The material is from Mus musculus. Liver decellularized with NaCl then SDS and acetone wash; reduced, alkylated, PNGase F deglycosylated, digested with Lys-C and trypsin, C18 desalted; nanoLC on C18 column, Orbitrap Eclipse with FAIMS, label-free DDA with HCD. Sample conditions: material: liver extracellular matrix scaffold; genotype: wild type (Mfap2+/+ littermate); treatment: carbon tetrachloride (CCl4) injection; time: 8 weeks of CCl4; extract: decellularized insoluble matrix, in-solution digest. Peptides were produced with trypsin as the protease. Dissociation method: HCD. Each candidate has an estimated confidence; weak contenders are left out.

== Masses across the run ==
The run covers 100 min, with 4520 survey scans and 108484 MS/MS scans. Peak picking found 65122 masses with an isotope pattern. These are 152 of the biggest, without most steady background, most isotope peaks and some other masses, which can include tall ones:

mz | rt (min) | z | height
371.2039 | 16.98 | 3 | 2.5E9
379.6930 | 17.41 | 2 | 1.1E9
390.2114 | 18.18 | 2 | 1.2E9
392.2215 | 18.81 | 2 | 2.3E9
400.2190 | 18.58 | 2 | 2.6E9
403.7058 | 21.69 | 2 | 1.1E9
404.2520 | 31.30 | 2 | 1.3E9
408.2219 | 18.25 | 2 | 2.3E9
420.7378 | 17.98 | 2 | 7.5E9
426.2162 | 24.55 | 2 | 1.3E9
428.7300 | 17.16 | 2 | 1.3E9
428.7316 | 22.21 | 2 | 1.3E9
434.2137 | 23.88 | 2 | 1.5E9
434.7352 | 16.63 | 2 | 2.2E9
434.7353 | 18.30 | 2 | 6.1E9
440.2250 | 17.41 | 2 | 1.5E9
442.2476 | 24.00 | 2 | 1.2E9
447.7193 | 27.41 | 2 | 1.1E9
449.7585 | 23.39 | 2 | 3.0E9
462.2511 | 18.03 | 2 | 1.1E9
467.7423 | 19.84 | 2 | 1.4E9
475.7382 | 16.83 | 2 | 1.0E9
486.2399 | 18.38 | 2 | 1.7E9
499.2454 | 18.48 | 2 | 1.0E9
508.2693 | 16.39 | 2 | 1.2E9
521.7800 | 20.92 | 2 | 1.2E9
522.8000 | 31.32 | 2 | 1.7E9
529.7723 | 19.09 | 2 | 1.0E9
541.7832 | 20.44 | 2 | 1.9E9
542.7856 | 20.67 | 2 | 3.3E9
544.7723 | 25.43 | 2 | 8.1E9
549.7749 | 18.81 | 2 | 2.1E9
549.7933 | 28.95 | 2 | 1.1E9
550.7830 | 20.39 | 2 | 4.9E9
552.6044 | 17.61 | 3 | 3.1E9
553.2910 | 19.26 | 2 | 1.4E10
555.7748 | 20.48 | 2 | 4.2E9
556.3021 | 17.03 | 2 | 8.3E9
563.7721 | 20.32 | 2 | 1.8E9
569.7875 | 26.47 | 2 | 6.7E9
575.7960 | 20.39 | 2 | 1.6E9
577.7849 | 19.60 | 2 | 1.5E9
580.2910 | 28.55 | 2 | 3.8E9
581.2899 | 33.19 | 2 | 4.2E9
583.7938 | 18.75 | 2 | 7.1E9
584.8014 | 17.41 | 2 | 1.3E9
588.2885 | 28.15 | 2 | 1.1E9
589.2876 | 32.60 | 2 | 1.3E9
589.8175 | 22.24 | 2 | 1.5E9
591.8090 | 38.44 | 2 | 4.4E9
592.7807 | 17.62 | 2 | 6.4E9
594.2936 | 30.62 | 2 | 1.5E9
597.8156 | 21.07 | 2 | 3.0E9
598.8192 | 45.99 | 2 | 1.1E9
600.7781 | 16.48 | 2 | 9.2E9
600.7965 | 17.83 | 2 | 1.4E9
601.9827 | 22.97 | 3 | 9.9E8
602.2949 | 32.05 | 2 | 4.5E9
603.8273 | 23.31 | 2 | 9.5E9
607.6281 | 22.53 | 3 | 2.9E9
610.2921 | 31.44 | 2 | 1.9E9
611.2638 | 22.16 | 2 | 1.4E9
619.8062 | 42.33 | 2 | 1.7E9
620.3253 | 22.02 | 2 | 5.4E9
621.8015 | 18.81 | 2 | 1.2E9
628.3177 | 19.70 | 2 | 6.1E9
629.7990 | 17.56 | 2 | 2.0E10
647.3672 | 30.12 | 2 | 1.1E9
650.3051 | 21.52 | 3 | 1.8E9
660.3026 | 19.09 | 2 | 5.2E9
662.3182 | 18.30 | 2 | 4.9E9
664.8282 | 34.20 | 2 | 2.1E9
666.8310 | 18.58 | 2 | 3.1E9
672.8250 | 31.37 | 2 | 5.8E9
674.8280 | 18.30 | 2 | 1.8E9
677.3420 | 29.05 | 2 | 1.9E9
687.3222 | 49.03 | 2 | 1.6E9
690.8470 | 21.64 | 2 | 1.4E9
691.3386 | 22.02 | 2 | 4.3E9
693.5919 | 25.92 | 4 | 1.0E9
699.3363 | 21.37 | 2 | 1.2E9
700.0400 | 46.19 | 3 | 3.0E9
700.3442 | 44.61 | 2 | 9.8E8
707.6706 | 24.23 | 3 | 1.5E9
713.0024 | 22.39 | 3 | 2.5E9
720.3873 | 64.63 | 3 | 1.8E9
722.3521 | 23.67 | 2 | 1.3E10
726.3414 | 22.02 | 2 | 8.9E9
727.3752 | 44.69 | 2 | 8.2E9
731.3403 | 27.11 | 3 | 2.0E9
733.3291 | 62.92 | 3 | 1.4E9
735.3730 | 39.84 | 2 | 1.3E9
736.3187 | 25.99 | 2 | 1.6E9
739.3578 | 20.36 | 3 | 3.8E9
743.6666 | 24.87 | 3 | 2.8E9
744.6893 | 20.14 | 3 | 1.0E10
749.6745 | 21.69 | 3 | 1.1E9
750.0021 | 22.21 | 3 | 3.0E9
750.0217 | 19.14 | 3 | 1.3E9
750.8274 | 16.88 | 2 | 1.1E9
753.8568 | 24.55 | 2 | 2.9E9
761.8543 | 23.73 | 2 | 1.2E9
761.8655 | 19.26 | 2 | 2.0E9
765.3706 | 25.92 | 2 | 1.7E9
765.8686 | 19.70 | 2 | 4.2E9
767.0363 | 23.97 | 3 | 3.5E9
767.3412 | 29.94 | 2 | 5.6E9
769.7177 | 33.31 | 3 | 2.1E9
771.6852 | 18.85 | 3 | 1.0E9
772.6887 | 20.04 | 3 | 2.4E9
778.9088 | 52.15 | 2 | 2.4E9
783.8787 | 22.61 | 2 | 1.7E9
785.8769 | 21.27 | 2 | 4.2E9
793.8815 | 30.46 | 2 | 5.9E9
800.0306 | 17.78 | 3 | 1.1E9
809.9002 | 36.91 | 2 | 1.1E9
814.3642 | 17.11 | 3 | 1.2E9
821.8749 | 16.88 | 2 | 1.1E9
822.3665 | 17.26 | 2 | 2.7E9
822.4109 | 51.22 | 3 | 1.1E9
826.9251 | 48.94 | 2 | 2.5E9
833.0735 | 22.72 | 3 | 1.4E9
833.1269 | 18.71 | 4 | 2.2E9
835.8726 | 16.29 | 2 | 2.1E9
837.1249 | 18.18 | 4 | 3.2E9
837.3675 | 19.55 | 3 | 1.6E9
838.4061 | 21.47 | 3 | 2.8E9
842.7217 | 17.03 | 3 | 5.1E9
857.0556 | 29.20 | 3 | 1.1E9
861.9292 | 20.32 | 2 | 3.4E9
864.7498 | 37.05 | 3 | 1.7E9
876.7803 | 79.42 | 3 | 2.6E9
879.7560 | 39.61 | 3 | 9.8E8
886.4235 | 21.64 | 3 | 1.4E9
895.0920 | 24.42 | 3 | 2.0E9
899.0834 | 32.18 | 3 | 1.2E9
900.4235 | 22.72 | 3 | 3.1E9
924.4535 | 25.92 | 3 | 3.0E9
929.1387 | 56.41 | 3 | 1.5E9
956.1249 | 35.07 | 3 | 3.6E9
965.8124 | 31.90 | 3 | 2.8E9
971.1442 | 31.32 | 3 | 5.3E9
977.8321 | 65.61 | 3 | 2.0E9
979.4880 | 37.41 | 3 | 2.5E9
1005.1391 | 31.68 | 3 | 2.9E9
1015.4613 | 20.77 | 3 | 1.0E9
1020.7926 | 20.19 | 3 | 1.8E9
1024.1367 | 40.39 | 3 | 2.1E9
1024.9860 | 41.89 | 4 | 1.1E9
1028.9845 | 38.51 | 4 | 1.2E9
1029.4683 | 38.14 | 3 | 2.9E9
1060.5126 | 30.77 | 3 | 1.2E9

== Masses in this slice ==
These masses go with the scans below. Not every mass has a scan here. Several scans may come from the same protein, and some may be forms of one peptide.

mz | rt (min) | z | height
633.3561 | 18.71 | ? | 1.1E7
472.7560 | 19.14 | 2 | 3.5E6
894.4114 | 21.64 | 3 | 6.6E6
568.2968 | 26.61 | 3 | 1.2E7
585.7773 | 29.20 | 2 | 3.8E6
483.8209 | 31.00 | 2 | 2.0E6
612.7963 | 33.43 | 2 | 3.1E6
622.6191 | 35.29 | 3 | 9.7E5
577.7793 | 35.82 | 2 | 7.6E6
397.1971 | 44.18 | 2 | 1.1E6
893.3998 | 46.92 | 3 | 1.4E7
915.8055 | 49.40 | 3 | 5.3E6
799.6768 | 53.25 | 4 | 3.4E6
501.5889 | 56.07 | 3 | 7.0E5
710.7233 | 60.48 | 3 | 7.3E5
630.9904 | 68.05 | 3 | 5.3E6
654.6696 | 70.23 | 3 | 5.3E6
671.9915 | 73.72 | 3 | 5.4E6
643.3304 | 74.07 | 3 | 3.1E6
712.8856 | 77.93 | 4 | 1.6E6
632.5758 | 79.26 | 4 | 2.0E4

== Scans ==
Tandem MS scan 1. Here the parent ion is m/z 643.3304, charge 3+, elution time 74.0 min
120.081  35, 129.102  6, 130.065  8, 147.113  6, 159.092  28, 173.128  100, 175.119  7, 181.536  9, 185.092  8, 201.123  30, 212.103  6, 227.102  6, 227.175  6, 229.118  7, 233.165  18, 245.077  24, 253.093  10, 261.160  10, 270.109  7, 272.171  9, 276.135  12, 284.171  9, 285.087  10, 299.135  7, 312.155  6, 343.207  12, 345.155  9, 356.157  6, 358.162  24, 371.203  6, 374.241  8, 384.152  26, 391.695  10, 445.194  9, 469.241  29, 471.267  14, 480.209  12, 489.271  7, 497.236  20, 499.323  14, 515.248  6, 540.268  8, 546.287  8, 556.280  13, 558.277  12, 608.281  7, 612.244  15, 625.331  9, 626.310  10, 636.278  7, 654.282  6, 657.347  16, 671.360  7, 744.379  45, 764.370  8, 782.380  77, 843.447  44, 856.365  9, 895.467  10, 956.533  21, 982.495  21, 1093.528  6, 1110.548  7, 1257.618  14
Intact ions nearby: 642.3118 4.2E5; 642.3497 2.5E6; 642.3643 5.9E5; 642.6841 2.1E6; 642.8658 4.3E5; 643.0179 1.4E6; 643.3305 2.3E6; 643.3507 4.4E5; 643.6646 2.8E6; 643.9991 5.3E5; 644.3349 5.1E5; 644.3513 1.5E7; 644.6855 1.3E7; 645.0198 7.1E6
Peptide call: SLEDLIFQSLPENASHK [99%]
Assignments:
| m/z | ion |
|---|---|
| 173.128 | a2 |
| 782.380 | y7 |
| 120.081 | Imm-F |
| 201.123 | b2 |
| 358.162 | int LED |
| 245.077 | int ED |
| 982.495 | y9 |
| 233.165 | int IF-28 |
| 1257.618 | y11 |
| 556.280 | y5 |
| 276.135 | int FQ |
| 558.277 | b5 |
| 261.160 | int IF |
| 895.467 | y8 |
| 391.695 | y7^2+ |
| 284.171 | y2 |
| 445.194 | b4 |
| 764.370 | y7-18 |
| 374.241 | int LIF |
| 540.268 | b5-18 |
| 1110.548 | y10 |
| 489.271 | int DLIF |
| 229.118 | int DL |
| 636.278 | int PENASH |
| 671.360 | b6 |
| 371.203 | y3 |
| 129.102 | y1-18 |
| 147.113 | y1 |
| 1093.528 | y10-17 |
| 312.155 | b3-18 |
| 227.102 | int PE |
| 227.175 | int LI |

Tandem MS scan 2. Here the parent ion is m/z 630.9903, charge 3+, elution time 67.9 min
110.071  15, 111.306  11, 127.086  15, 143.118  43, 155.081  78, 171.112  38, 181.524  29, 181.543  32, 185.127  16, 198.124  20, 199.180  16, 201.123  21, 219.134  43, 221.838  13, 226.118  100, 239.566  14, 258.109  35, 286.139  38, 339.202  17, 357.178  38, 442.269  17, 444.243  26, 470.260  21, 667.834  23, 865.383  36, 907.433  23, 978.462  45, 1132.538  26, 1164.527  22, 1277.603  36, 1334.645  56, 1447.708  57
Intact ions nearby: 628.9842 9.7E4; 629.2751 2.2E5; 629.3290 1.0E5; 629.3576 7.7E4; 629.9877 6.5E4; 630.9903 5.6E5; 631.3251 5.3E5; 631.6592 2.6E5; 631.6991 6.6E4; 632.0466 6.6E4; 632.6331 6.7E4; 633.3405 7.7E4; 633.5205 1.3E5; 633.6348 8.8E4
Peptide call: VADALANAAGHLDDLPGALS [90%]
Assignments:
| m/z | ion |
|---|---|
| 226.118 | int PGA |
| 155.081 | int PG |
| 1447.708 | b15 |
| 1334.645 | b14 |
| 143.118 | a2 |
| 219.134 | y2 |
| 286.139 | b3 |
| 171.112 | b2 |
| 357.178 | b4 |
| 258.109 | int ADA |
| 444.243 | y5 |
| 667.834 | b14^2+ |
| 470.260 | b5 |
| 201.123 | y2-18 |
| 339.202 | int LPGA |
| 185.127 | int AL |
| 127.086 | int PG-28 |
| 110.071 | Imm-H |

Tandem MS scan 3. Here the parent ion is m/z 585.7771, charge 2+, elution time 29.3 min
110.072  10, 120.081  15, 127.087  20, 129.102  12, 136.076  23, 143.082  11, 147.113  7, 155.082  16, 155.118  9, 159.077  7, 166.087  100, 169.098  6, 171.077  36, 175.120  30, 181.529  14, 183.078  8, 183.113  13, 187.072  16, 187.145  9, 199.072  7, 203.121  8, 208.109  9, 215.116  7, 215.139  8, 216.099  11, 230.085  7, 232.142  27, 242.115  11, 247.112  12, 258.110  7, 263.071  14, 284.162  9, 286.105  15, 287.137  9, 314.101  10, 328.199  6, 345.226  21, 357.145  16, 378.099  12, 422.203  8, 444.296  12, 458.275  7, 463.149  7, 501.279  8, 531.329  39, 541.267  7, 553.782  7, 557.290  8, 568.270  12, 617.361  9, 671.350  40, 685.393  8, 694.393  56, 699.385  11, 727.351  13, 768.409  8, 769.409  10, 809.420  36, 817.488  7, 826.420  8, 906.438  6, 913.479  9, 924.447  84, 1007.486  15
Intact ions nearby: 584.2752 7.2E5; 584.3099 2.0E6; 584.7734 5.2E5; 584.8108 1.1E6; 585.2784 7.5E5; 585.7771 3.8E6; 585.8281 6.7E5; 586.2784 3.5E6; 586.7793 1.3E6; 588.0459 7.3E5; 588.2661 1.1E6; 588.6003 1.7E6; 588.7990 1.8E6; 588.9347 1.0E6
Peptide call: VM[+15.9949]DDYSVIGR [99%]
Assignments:
| m/z | ion |
|---|---|
| 924.447 | y8 |
| 694.393 | y6 |
| 531.329 | y5 |
| 809.420 | y7 |
| 175.120 | y1 |
| 232.142 | y2 |
| 136.076 | Imm-Y |
| 345.226 | y3 |
| 1007.486 | y9-64 |
| 183.113 | b2-64 |
| 444.296 | y4 |
| 247.112 | b2 |
| 378.099 | int M[+15.9949]DD |
| 215.116 | y2-17 |
| 553.782 | parent-64^2+ |
| 906.438 | y8-18 |
| 328.199 | y3-17 |

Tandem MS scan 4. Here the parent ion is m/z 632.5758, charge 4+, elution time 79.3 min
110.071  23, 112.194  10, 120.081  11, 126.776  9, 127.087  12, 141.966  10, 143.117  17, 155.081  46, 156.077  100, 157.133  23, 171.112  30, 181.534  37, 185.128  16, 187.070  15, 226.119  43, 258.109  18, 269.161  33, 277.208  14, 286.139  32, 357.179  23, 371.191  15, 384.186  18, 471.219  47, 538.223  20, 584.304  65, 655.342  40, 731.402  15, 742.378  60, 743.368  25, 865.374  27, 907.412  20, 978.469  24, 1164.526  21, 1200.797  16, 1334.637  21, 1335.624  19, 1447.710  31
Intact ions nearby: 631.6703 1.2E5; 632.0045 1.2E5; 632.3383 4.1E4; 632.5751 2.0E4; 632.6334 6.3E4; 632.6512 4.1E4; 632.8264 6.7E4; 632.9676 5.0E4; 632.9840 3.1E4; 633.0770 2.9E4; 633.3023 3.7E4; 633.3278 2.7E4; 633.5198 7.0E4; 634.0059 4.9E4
Against scan 2, the neutral mass is about 636.33 Da heavier. Recurring here: that scan's b2, b3, b4, b14 and b15.
Peptide call: VADALANAAGHLDDLPGALSALSDLH [90%]
Assignments:
| m/z | ion |
|---|---|
| 156.077 | y1 |
| 584.304 | y5 |
| 742.378 | y7 |
| 471.219 | y4 |
| 155.081 | int PG |
| 226.119 | int PGA |
| 655.342 | b7 |
| 269.161 | y2 |
| 286.139 | b3 |
| 1447.710 | b15 |
| 171.112 | b2 |
| 357.179 | b4 |
| 157.133 | int AL-28 |
| 110.071 | Imm-H |
| 1334.637 | b14 |
| 384.186 | y3 |
| 258.109 | int ADA |
| 143.117 | a2 |
| 185.128 | int AL |
| 187.070 | int AD |
| 371.191 | int ADAL |
| 127.087 | int PG-28 |

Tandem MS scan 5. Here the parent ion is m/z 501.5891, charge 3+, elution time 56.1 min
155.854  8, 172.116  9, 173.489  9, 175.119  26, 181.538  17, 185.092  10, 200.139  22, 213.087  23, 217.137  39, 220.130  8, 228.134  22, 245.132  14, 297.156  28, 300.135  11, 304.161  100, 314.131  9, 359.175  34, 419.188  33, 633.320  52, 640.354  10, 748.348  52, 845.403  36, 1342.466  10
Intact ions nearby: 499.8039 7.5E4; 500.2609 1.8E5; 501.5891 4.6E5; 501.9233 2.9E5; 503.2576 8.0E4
Peptide call: MINLSVPDTIDER [99%]
Assignments:
| m/z | ion |
|---|---|
| 304.161 | y2 |
| 633.320 | y5 |
| 748.348 | y6 |
| 217.137 | a2 |
| 845.403 | y7 |
| 359.175 | b3 |
| 419.188 | y3 |
| 175.119 | y1 |
| 213.087 | int PD |
| 228.134 | int IN |
| 200.139 | int IN-28 |
| 245.132 | b2 |
| 640.354 | b6-18 |
| 185.092 | int PD-28 |

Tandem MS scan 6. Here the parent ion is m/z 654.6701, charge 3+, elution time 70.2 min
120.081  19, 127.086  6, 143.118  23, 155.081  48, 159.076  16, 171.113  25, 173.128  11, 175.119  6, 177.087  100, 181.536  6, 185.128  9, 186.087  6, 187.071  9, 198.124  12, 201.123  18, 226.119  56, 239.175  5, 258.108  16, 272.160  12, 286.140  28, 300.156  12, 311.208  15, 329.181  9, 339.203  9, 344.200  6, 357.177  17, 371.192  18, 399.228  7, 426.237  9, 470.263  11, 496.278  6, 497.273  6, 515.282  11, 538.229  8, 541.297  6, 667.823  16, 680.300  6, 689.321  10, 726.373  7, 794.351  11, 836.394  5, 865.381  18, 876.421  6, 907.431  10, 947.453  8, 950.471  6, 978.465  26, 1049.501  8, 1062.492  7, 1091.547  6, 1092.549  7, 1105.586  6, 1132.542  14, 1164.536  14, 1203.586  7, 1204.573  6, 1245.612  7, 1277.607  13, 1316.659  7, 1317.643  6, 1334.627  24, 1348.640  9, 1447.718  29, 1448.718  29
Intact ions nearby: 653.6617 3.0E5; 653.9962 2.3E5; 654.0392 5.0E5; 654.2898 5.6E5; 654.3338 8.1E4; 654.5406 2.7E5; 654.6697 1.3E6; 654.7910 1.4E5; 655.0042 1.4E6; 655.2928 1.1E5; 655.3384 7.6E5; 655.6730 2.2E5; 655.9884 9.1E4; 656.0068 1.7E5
Compared with scan 2, the neutral mass is about 71.04 Da heavier. Recurring here: scan 2's b2, b3, b4, b5, b14, b14^2+ and b15. Moved by the same mass: that scan's y5 to 515.282 (y6 here).
Peptide call: VADALANAAGHLDDLPGALSA [90%]
Assignments:
| m/z | ion |
|---|---|
| 177.087 | y2 |
| 226.119 | int PGA |
| 1448.718 | b15 isotope |
| 1447.718 | b15 |
| 286.140 | b3 |
| 171.113 | b2 |
| 1334.627 | b14 |
| 143.118 | a2 |
| 371.192 | int ADAL |
| 357.177 | b4 |
| 258.108 | int ADA |
| 159.076 | y2-18 |
| 667.823 | b14^2+ |
| 272.160 | y3-18 |
| 300.156 | int DAL |
| 470.263 | b5 |
| 515.282 | y6 |
| 339.203 | int LPGA |
| 329.181 | a4 |
| 426.237 | int PGALS |
| 726.373 | b8 |
| 541.297 | b6 |
| 497.273 | y6-18 |

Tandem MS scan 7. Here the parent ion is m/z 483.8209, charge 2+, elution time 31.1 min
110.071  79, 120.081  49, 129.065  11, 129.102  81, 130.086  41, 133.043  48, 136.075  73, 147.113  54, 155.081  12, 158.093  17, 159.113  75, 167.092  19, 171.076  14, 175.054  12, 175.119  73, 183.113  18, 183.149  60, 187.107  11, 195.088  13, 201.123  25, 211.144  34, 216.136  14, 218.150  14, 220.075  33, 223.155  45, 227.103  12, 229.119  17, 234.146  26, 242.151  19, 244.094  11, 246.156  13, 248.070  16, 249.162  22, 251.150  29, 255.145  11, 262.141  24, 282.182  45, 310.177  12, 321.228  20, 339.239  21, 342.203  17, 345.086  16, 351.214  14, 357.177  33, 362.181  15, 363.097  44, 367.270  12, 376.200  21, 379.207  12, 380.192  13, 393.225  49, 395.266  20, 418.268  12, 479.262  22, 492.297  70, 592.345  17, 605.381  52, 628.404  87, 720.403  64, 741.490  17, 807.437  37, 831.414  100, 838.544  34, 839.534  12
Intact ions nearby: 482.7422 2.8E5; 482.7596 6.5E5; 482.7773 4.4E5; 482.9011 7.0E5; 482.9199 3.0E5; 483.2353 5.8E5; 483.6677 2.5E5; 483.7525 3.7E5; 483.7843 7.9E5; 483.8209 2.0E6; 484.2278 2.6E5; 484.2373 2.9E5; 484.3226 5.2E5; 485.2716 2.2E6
Peptide call: KPLPLALSK [99%]
Assignments:
| m/z | ion |
|---|---|
| 628.404 | y6 |
| 129.102 | y1-18 |
| 147.113 | y1 |
| 130.086 | y1-17 |
| 838.544 | y8 |
| 234.146 | y2 |
| 201.123 | y4-17^2+ |
| 339.239 | b3 |
| 321.228 | b3-18 |
| 741.490 | y7 |
| 216.136 | y2-18 |
| 418.268 | y4 |
Likely interfering peptide: C[+57.0215]SDIVFAR [z=2] - y1 175.119, y2 246.156, b2 248.070, b3 363.097, y3 393.225, y4 492.297, y5 605.381, y6 720.403, y7 807.437

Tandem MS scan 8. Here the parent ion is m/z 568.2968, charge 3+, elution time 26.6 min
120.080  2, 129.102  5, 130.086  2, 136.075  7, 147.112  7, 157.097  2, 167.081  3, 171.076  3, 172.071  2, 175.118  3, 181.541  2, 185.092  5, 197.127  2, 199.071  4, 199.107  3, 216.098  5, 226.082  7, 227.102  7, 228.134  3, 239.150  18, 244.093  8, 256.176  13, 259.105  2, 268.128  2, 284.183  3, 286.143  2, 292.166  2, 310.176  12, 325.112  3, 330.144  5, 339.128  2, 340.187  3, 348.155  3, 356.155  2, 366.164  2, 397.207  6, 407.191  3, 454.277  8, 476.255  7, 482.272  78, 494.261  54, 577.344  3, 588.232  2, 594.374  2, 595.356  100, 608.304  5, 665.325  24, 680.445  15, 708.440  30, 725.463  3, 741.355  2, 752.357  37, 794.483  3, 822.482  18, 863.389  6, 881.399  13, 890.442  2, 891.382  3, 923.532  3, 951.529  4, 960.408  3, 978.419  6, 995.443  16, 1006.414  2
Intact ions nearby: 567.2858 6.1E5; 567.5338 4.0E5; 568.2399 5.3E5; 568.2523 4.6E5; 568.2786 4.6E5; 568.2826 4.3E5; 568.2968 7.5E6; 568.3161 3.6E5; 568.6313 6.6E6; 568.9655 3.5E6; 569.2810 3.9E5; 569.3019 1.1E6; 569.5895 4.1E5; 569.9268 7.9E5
Peptide call: VRPEIINESGNPSYK [99%]
Assignments:
| m/z | ion |
|---|---|
| 595.356 | b5 |
| 482.272 | b4 |
| 494.261 | y4 |
| 752.357 | y7 |
| 708.440 | b6 |
| 665.325 | y6 |
| 822.482 | b7 |
| 239.150 | b2-17 |
| 995.443 | y9 |
| 680.445 | a6 |
| 256.176 | b2 |
| 881.399 | y8 |
| 310.176 | y2 |
| 454.277 | a4 |
| 244.093 | int NE |
| 136.075 | Imm-Y |
| 226.082 | int NE-18 |
| 476.255 | y4-18 |
| 227.102 | int PE |
| 147.112 | y1 |
| 397.207 | y3 |
| 978.419 | y9-17 |
| 863.389 | y8-18 |
| 129.102 | y1-18 |
| 216.098 | int NE-28 |
| 185.092 | int PS |
| 330.144 | int PSY-18 |
| 608.304 | y5 |
| 951.529 | b8 |
| 923.532 | a8 |
| 228.134 | int IN |
| 340.187 | int PEI |
| 199.107 | y3^2+ |
| 348.155 | int PSY |
| 577.344 | b5-18 |
| 167.081 | int PS-18 |
| 794.483 | a7 |
| 259.105 | int SGN |
| 292.166 | y2-18 |
| 356.155 | int SGNP |
| 130.086 | y1-17 |
| 172.071 | int GN |
| 120.080 | b2-17^2+ |
| 157.097 | int PS-28 |

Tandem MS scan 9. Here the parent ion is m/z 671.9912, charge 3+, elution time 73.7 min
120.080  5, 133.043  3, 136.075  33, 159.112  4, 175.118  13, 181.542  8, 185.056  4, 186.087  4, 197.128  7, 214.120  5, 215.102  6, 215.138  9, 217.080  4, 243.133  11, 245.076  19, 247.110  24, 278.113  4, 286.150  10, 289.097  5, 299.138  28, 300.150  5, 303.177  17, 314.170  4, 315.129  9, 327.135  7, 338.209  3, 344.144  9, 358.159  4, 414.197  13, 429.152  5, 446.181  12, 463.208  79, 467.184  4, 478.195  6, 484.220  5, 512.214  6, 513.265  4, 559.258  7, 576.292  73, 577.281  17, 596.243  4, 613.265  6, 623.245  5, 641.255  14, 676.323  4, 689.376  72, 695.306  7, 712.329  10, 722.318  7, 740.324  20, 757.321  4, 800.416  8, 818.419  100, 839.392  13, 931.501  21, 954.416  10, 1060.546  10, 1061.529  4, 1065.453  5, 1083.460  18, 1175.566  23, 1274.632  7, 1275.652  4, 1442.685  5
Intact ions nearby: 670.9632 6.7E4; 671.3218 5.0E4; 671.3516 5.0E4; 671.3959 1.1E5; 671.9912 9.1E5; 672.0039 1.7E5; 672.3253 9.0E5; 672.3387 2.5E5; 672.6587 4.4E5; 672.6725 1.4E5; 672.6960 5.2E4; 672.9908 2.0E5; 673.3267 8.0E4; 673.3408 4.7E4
Peptide call: YYGGAEVVDEIELLC[+57.0215]QR [99%]
Assignments:
| m/z | ion |
|---|---|
| 818.419 | y6 |
| 463.208 | y3 |
| 576.292 | y4 |
| 689.376 | y5 |
| 136.075 | Imm-Y |
| 299.138 | a2 |
| 1175.566 | y9 |
| 931.501 | y7 |
| 740.324 | b7 |
| 245.076 | int DE |
| 1083.460 | b10 |
| 303.177 | y2 |
| 641.255 | b6 |
| 839.392 | b8 |
| 175.118 | y1 |
| 446.181 | y3-17 |
| 243.133 | int EI |
| 954.416 | b9 |
| 712.329 | a7 |
| 286.150 | y2-17 |
| 1060.546 | y8 |
| 315.129 | int GGAE |
| 344.144 | int VDE |
| 215.138 | int EI-28 |
| 1274.632 | y10 |
| 722.318 | b7-18 |
| 327.135 | b2 |
| 613.265 | a6 |
| 512.214 | b5 |
| 215.102 | int VD |
| 289.097 | int C[+57.0215]Q |
| 484.220 | a5 |
| 1065.453 | b10-18 |
| 623.245 | b6-18 |
| 217.080 | int DE-28 |
| 358.159 | int DEI |
| 186.087 | int GGA |
| 314.170 | int VVD |
| 278.113 | int YGG |
| 133.043 | Imm-C(cam) |

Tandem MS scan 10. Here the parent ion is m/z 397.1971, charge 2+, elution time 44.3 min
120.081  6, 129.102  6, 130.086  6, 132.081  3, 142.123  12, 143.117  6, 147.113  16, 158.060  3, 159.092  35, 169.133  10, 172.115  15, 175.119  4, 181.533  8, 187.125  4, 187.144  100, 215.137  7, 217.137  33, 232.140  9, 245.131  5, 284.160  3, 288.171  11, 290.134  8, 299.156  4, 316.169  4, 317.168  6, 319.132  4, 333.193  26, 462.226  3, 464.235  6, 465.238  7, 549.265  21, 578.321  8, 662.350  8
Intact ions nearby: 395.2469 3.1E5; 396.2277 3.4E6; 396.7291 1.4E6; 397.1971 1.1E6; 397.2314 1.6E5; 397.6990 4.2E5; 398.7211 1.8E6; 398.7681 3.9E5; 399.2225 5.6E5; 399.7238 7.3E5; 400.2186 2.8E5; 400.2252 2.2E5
Peptide call: MLSTEGR [95%]
Assignments:
| m/z | ion |
|---|---|
| 217.137 | a2 |
| 549.265 | y5 |
| 232.140 | y2 |
| 662.350 | y6 |
| 245.131 | b2 |
| 175.119 | y1 |
| 462.226 | y4 |

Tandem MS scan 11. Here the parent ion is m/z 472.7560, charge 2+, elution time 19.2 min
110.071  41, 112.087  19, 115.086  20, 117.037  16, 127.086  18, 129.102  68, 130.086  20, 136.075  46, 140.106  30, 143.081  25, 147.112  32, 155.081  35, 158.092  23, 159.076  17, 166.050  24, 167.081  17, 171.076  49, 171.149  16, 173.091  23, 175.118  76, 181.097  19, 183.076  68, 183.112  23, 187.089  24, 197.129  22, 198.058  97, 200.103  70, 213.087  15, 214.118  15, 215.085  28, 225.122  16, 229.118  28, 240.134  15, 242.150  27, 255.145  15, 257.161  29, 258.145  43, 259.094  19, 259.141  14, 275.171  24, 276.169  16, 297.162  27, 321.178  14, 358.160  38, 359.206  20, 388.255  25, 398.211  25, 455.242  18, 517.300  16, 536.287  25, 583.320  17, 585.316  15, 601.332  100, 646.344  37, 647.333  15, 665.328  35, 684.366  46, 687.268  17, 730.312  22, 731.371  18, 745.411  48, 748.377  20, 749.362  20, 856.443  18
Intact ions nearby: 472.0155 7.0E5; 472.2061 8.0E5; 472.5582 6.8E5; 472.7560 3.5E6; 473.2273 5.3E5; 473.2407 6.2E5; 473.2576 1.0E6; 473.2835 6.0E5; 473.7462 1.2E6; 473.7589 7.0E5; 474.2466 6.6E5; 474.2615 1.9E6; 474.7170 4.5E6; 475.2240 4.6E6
Peptide call: AQVEELQK [99%]
Assignments:
| m/z | ion |
|---|---|
| 200.103 | b2 |
| 129.102 | y1-18 |
| 183.076 | b2-17 |
| 745.411 | y6 |
| 258.145 | y2-17 |
| 358.160 | int VEE |
| 646.344 | y5 |
| 147.112 | y1 |
| 257.161 | y2-18 |
| 388.255 | y3 |
| 275.171 | y2 |
| 130.086 | y1-17 |
| 856.443 | y7-17 |
| 517.300 | y4 |

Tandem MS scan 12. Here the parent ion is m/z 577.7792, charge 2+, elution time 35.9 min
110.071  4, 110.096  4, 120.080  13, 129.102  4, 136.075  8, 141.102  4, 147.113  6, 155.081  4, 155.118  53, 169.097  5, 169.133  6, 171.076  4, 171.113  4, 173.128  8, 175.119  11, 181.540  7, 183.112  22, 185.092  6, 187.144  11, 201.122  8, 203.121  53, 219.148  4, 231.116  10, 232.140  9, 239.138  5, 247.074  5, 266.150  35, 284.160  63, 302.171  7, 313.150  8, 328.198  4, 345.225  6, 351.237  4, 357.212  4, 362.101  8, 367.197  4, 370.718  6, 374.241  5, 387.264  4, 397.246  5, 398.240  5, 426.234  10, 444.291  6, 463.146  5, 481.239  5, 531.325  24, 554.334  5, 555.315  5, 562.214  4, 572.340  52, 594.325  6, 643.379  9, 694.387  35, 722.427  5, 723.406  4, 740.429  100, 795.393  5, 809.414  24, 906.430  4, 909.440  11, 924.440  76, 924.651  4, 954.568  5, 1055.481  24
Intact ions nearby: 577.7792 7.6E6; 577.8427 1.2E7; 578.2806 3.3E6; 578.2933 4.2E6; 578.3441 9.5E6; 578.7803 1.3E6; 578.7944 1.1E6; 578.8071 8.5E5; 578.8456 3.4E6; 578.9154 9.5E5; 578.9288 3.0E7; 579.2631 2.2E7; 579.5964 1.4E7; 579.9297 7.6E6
Against scan 3, this peptide measures about 16.00 Da lighter. The peaks in common include that scan's y1, y2, y3, y4, y5, y6, y7 and y8. Shifted by that mass: scan 3's b2 to 231.116.
Peptide call: VMDDYSVIGR [99%]
Assignments:
| m/z | ion |
|---|---|
| 924.440 | y8 |
| 203.121 | a2 |
| 694.387 | y6 |
| 1055.481 | y9 |
| 531.325 | y5 |
| 809.414 | y7 |
| 175.119 | y1 |
| 231.116 | b2 |
| 232.140 | y2 |
| 136.075 | Imm-Y |
| 362.101 | int MDD |
| 345.225 | y3 |
| 444.291 | y4 |
| 328.198 | y3-17 |
| 906.430 | y8-18 |
| 357.212 | int SVIG |

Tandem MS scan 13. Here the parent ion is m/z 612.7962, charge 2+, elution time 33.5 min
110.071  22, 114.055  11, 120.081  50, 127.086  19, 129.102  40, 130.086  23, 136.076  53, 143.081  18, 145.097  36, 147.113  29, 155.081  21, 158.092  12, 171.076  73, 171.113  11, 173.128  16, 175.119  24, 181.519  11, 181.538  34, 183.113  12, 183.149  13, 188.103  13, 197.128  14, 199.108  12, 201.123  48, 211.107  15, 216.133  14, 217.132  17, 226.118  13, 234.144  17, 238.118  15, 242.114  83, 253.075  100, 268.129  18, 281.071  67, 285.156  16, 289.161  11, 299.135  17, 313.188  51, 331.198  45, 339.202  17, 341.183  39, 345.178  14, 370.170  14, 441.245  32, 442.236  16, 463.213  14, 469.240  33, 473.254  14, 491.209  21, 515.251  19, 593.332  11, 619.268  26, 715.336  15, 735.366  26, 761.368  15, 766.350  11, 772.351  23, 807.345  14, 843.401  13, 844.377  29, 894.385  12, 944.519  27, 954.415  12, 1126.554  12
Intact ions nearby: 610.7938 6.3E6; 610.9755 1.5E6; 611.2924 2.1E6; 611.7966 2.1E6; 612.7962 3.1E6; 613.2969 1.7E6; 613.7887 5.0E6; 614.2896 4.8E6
Peptide call: C[+39.9949]HPLQFQPSK [75%]
Assignments:
| m/z | ion |
|---|---|
| 253.075 | a2 |
| 281.071 | b2 |
| 313.188 | y3-18 |
| 120.081 | Imm-F |
| 331.198 | y3 |
| 129.102 | y1-18 |
| 441.245 | y4-18 |
| 147.113 | y1 |
| 944.519 | y8 |
| 619.268 | b5 |
| 130.086 | y1-17 |
| 110.071 | Imm-H |
| 491.209 | b4 |
| 339.202 | int PLQ |
| 234.144 | y2 |
| 463.213 | a4 |
| 216.133 | y2-18 |
| 894.385 | b7 |

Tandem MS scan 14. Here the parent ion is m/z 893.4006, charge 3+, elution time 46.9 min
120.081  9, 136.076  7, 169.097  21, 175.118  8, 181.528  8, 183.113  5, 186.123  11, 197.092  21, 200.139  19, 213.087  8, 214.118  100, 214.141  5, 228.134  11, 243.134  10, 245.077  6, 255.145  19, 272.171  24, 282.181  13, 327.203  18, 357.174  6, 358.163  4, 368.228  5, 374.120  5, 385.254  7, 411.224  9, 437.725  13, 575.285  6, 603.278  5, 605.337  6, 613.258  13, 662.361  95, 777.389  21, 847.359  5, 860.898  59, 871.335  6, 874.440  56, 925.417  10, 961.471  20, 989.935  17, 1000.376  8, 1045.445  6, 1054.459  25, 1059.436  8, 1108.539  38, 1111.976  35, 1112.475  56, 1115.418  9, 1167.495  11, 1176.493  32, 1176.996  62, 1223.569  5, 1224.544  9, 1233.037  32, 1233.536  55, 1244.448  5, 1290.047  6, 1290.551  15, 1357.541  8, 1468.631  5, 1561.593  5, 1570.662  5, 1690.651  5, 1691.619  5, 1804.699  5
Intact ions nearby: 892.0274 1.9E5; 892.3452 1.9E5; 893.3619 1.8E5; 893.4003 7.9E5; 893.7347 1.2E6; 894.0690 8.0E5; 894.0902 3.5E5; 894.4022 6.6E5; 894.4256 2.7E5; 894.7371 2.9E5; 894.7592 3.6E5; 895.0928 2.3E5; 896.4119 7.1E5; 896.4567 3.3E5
Peptide call: VNLEDEEEPRDEDFSPDGGYIPR [99%]
Assignments:
| m/z | ion |
|---|---|
| 214.118 | b2 |
| 662.361 | y6 |
| 1176.996 | y20^2+ isotope |
| 860.898 | y15^2+ |
| 874.440 | y8 |
| 1112.475 | y19^2+ isotope |
| 1233.536 | y21^2+ isotope |
| 1108.539 | y10 |
| 1111.976 | y19^2+ |
| 1176.493 | y20^2+ |
| 1233.037 | y21^2+ |
| 1054.459 | y18^2+ |
| 272.171 | y2 |
| 197.092 | b2-17 |
| 777.389 | y7 |
| 961.471 | y9 |
| 255.145 | y2-17 |
| 200.139 | int NL-28 |
| 327.203 | b3 |
| 989.935 | y17^2+ |
| 1290.551 | y22^2+ isotope |
| 437.725 | y8^2+ |
| 613.258 | int PRDED |
| 228.134 | int NL |
| 1167.495 | y20-18^2+ |
| 186.123 | a2 |
| 925.417 | y16^2+ |
| 243.134 | int LE |
| 120.081 | Imm-F |
| 175.118 | y1 |
| 213.087 | int PD |
| 136.076 | Imm-Y |
| 385.254 | y3 |
| 1045.445 | y18-18^2+ |
| 357.174 | int NLE |
| 1290.047 | y22^2+ |
| 605.337 | y5 |
| 245.077 | int ED |
| 1223.569 | y11 |
| 603.278 | y11-18^2+ |
| 374.120 | int EDE |
| 1570.662 | b13 |
| 368.228 | y3-17 |
| 358.163 | int LED |

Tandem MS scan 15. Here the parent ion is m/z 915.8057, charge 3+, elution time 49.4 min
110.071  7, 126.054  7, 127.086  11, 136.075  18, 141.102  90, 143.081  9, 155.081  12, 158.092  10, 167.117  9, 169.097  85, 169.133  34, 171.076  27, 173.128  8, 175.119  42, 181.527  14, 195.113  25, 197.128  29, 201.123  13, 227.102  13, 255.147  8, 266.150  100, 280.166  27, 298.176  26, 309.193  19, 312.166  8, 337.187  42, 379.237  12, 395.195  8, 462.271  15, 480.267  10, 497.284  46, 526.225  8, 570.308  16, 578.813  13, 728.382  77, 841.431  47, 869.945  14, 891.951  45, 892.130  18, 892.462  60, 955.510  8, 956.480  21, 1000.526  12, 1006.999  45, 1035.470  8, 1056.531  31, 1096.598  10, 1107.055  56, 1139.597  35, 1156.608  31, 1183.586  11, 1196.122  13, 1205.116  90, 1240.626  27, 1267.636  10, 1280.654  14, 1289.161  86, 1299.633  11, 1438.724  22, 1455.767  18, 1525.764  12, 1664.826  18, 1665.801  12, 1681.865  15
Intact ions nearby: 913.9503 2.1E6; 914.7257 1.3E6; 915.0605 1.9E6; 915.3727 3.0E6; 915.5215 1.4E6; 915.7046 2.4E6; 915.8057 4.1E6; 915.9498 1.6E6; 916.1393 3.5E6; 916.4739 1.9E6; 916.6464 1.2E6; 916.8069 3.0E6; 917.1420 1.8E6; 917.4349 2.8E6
Peptide call: APPAPVTVTETPEPAMPSGVYRPPGAR [99%]
Assignments:
| m/z | ion |
|---|---|
| 266.150 | b3 |
| 141.102 | a2 |
| 1205.116 | y23^2+ |
| 1289.161 | y25^2+ |
| 169.097 | b2 |
| 728.382 | y14^2+ |
| 1107.055 | y21^2+ |
| 841.431 | y16^2+ |
| 497.284 | y5 |
| 1006.999 | y19^2+ |
| 891.951 | y17^2+ |
| 175.119 | y1 |
| 337.187 | b4 |
| 1139.597 | y11-17 |
| 169.133 | int PV-28 |
| 1056.531 | y20^2+ |
| 197.128 | int PV |
| 1240.626 | y24^2+ |
| 280.166 | int PVT-18 |
| 298.176 | int PVT |
| 195.113 | int PP |
| 1438.724 | y14-17 |
| 956.480 | y18^2+ |
| 309.193 | a4 |
| 136.075 | Imm-Y |
| 892.130 | y26^3+ |
| 1664.826 | y16-17 |
| 1455.767 | y14 |
| 570.308 | y11-17^2+ |
| 1681.865 | y16 |
| 462.271 | int PPAPV |
| 1280.654 | y25-17^2+ |
| 1196.122 | y23-18^2+ |
| 201.123 | int VT |
| 578.813 | y11^2+ |
| 227.102 | int PE |
| 155.081 | int PG |
| 127.086 | int PG-28 |
| 158.092 | y1-17 |
| 167.117 | int PP-28 |
| 173.128 | int VT-28 |
| 395.195 | int PEPA |
| 955.510 | y9-17 |

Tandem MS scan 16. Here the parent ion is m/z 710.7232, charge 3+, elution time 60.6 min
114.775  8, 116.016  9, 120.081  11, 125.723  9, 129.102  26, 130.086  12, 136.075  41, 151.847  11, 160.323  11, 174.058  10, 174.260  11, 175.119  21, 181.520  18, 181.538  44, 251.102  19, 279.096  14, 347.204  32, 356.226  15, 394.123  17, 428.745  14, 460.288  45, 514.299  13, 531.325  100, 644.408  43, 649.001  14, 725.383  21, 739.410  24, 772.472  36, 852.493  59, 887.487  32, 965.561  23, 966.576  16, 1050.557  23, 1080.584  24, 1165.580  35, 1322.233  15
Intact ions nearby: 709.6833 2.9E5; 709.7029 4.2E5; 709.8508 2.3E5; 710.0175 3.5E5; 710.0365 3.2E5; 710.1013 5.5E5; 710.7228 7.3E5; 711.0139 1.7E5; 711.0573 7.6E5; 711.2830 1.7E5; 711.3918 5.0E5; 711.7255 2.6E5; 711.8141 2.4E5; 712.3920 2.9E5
Peptide call: KLNPQTGLIDYDQLALTAR [99%]
Assignments:
| m/z | ion |
|---|---|
| 531.325 | y5 |
| 852.493 | b8 |
| 460.288 | y4 |
| 644.408 | y6 |
| 136.075 | Imm-Y |
| 772.472 | y7 |
| 1165.580 | y10 |
| 887.487 | y8 |
| 347.204 | y3 |
| 739.410 | b7 |
| 1050.557 | y9 |
| 175.119 | y1 |
| 251.102 | int DY-28 |
| 394.123 | int DYD |
| 356.226 | b3 |
| 279.096 | int DY |
| 514.299 | y5-17 |

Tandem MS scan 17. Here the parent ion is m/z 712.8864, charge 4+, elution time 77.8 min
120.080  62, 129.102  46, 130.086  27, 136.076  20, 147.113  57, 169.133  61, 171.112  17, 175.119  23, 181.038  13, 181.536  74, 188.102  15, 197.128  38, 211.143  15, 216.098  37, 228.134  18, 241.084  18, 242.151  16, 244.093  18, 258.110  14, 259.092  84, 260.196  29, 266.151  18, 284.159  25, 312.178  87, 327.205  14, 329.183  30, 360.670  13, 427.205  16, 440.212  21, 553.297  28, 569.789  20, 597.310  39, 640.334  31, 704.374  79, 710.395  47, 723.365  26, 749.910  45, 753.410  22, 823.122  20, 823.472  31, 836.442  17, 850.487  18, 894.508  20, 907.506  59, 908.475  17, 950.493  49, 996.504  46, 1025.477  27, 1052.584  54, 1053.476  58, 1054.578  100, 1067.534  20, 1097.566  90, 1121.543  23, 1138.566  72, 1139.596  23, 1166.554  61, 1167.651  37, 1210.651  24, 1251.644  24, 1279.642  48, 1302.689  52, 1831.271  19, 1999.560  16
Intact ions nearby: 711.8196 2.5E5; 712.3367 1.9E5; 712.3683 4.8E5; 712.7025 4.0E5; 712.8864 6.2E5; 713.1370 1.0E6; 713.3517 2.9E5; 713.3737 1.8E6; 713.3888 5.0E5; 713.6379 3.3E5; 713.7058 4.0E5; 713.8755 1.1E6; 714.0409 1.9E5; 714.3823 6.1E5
Peptide call: IPENVSLQDAAVLPVSYGTAILAVDHR [99%]
Assignments:
| m/z | ion |
|---|---|
| 312.178 | y2 |
| 1138.566 | b11 |
| 1052.584 | y10 |
| 1302.689 | y12 |
| 710.395 | y6 |
| 996.504 | b9 |
| 749.910 | y14^2+ |
| 597.310 | y5 |
| 640.334 | b6 |
| 823.472 | y7 |
| 329.183 | int SLQ |
| 553.297 | b5 |
| 284.159 | int PVS |
| 175.119 | y1 |
| 1121.543 | b11-17 |
| 1139.596 | y22-18^2+ |
| 753.410 | b7 |
| 440.212 | int PENV |
| 1067.534 | b10 |
| 136.076 | Imm-Y |
| 894.508 | y8 |
| 266.151 | int PVS-18 |
| 242.151 | int AAV |
| 427.205 | y3 |
| 211.143 | b2 |
| 258.110 | int DAA |

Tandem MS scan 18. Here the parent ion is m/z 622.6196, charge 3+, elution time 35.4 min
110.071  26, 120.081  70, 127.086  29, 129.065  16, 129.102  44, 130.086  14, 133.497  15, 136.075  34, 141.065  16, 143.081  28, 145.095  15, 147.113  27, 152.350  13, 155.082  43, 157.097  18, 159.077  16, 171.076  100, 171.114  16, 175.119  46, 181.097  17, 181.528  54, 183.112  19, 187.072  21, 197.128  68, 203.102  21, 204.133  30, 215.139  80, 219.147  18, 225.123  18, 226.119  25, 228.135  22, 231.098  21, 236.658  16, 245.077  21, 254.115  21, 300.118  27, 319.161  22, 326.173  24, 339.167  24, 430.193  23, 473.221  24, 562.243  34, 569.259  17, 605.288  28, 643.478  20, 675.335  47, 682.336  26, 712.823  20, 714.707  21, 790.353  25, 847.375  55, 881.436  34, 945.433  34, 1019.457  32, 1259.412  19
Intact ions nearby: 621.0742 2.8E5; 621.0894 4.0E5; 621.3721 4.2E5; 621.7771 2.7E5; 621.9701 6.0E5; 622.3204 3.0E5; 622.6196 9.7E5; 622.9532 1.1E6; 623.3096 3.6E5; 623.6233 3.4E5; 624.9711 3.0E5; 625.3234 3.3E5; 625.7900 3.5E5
Peptide call: EITENLM[+15.9949]ATGDLDQDGK [99%]
Assignments:
| m/z | ion |
|---|---|
| 215.139 | a2 |
| 847.375 | b7 |
| 675.335 | y6 |
| 129.102 | y1-18 |
| 562.243 | y5 |
| 1019.457 | b9 |
| 204.133 | y2 |
| 147.113 | y1 |
| 682.336 | b6-18 |
| 790.353 | y7 |
| 326.173 | b3-18 |
| 473.221 | b4 |
| 430.193 | y4-17 |
| 319.161 | y3 |
| 225.123 | b2-18 |
| 569.259 | b5-18 |
| 130.086 | y1-17 |

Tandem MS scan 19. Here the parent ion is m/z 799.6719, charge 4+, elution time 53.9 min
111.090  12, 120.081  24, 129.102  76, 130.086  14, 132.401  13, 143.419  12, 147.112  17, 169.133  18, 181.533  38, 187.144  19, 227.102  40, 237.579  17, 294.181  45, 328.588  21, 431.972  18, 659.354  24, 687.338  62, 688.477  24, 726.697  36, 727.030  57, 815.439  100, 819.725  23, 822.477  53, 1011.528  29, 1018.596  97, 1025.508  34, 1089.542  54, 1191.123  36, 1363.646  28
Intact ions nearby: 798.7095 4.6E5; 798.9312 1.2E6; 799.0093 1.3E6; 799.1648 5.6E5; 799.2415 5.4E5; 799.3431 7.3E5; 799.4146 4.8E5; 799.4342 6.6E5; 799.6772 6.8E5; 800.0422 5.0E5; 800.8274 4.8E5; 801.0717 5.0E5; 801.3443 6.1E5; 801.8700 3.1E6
Peptide call: AGR[+14.0157]GETTKPEEGTERPEPIQPVTLNLSFK [25%]; else AGRGETTK[+14.0157]PEEGTERPEPIQPVTLNLSFK [10%]
Assignments for the first candidate:
| m/z | ion |
|---|---|
| 815.439 | b8 |
| 1018.596 | y9 |
| 129.102 | y1-18 |
| 687.338 | b7 |
| 727.030 | b20^3+ isotope |
| 1089.542 | b20^2+ |
| 822.477 | y7 |
| 294.181 | y2 |
| 227.102 | int PE |
| 1191.123 | y21^2+ |
| 726.697 | b20^3+ |
| 1025.508 | b19^2+ |
| 120.081 | Imm-F |
| 147.112 | y1 |
| 130.086 | y1-17 |

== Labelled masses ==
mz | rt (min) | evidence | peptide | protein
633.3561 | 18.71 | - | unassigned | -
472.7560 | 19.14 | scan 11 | AQVEELQK | Hook2
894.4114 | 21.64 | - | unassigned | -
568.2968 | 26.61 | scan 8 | VRPEIINESGNPSYK | Txndc12
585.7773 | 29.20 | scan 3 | VM[+15.9949]DDYSVIGR | Eefsec
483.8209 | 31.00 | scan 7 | KPLPLALSK | Exosc10
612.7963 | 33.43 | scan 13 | C[+39.9949]HPLQFQPSK (uncertain) | Ate1, if the peptide is right
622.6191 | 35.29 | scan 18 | EITENLM[+15.9949]ATGDLDQDGK | Lcp1
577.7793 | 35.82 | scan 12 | VMDDYSVIGR | Eefsec
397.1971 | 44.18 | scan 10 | MLSTEGR | Hnrnph2
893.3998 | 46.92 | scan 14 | VNLEDEEEPRDEDFSPDGGYIPR | Txndc12
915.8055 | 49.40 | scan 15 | APPAPVTVTETPEPAMPSGVYRPPGAR | Cdv3
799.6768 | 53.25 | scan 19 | AGR[+14.0157]GETTKPEEGTERPEPIQPVTLNLSFK (only a guess) | Eefsec, if the peptide is right
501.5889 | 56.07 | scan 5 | MINLSVPDTIDER | Lcp1 (or a close relative)
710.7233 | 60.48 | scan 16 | KLNPQTGLIDYDQLALTAR | Shmt2
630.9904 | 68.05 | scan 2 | VADALANAAGHLDDLPGALS | Hba-a1
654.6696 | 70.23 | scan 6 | VADALANAAGHLDDLPGALSA | Hba-a1
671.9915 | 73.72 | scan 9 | YYGGAEVVDEIELLC[+57.0215]QR | Shmt2
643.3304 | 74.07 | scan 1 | SLEDLIFQSLPENASHK | Ate1
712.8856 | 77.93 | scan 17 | IPENVSLQDAAVLPVSYGTAILAVDHR | Cryzl2
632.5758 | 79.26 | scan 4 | VADALANAAGHLDDLPGALSALSDLH | Hba-a1

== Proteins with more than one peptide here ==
- Scans 2, 4 and 6: 3 peptides of Alpha globin 1 (Hba-a1, Q91VB8). These scans cover residues 63-88 of its 142 residues.
- Scans 5 and 18: 2 peptides of Plastin-2 (Lcp1, Q61233). These scans cover residues 52-68 and 166-178 of its 627 residues. 1 of the peptides could also come from a close relative.
- Scans 8 and 14: 2 peptides of Thioredoxin domain-containing protein 12 (Txndc12, Q9CQU0). These scans cover residues 90-112 and 122-136 of its 170 residues.
- Scans 9 and 16: 2 peptides of Serine hydroxymethyltransferase, mitochondrial (Shmt2, Q9CZN7). These scans cover residues 105-121 and 196-214 of its 504 residues.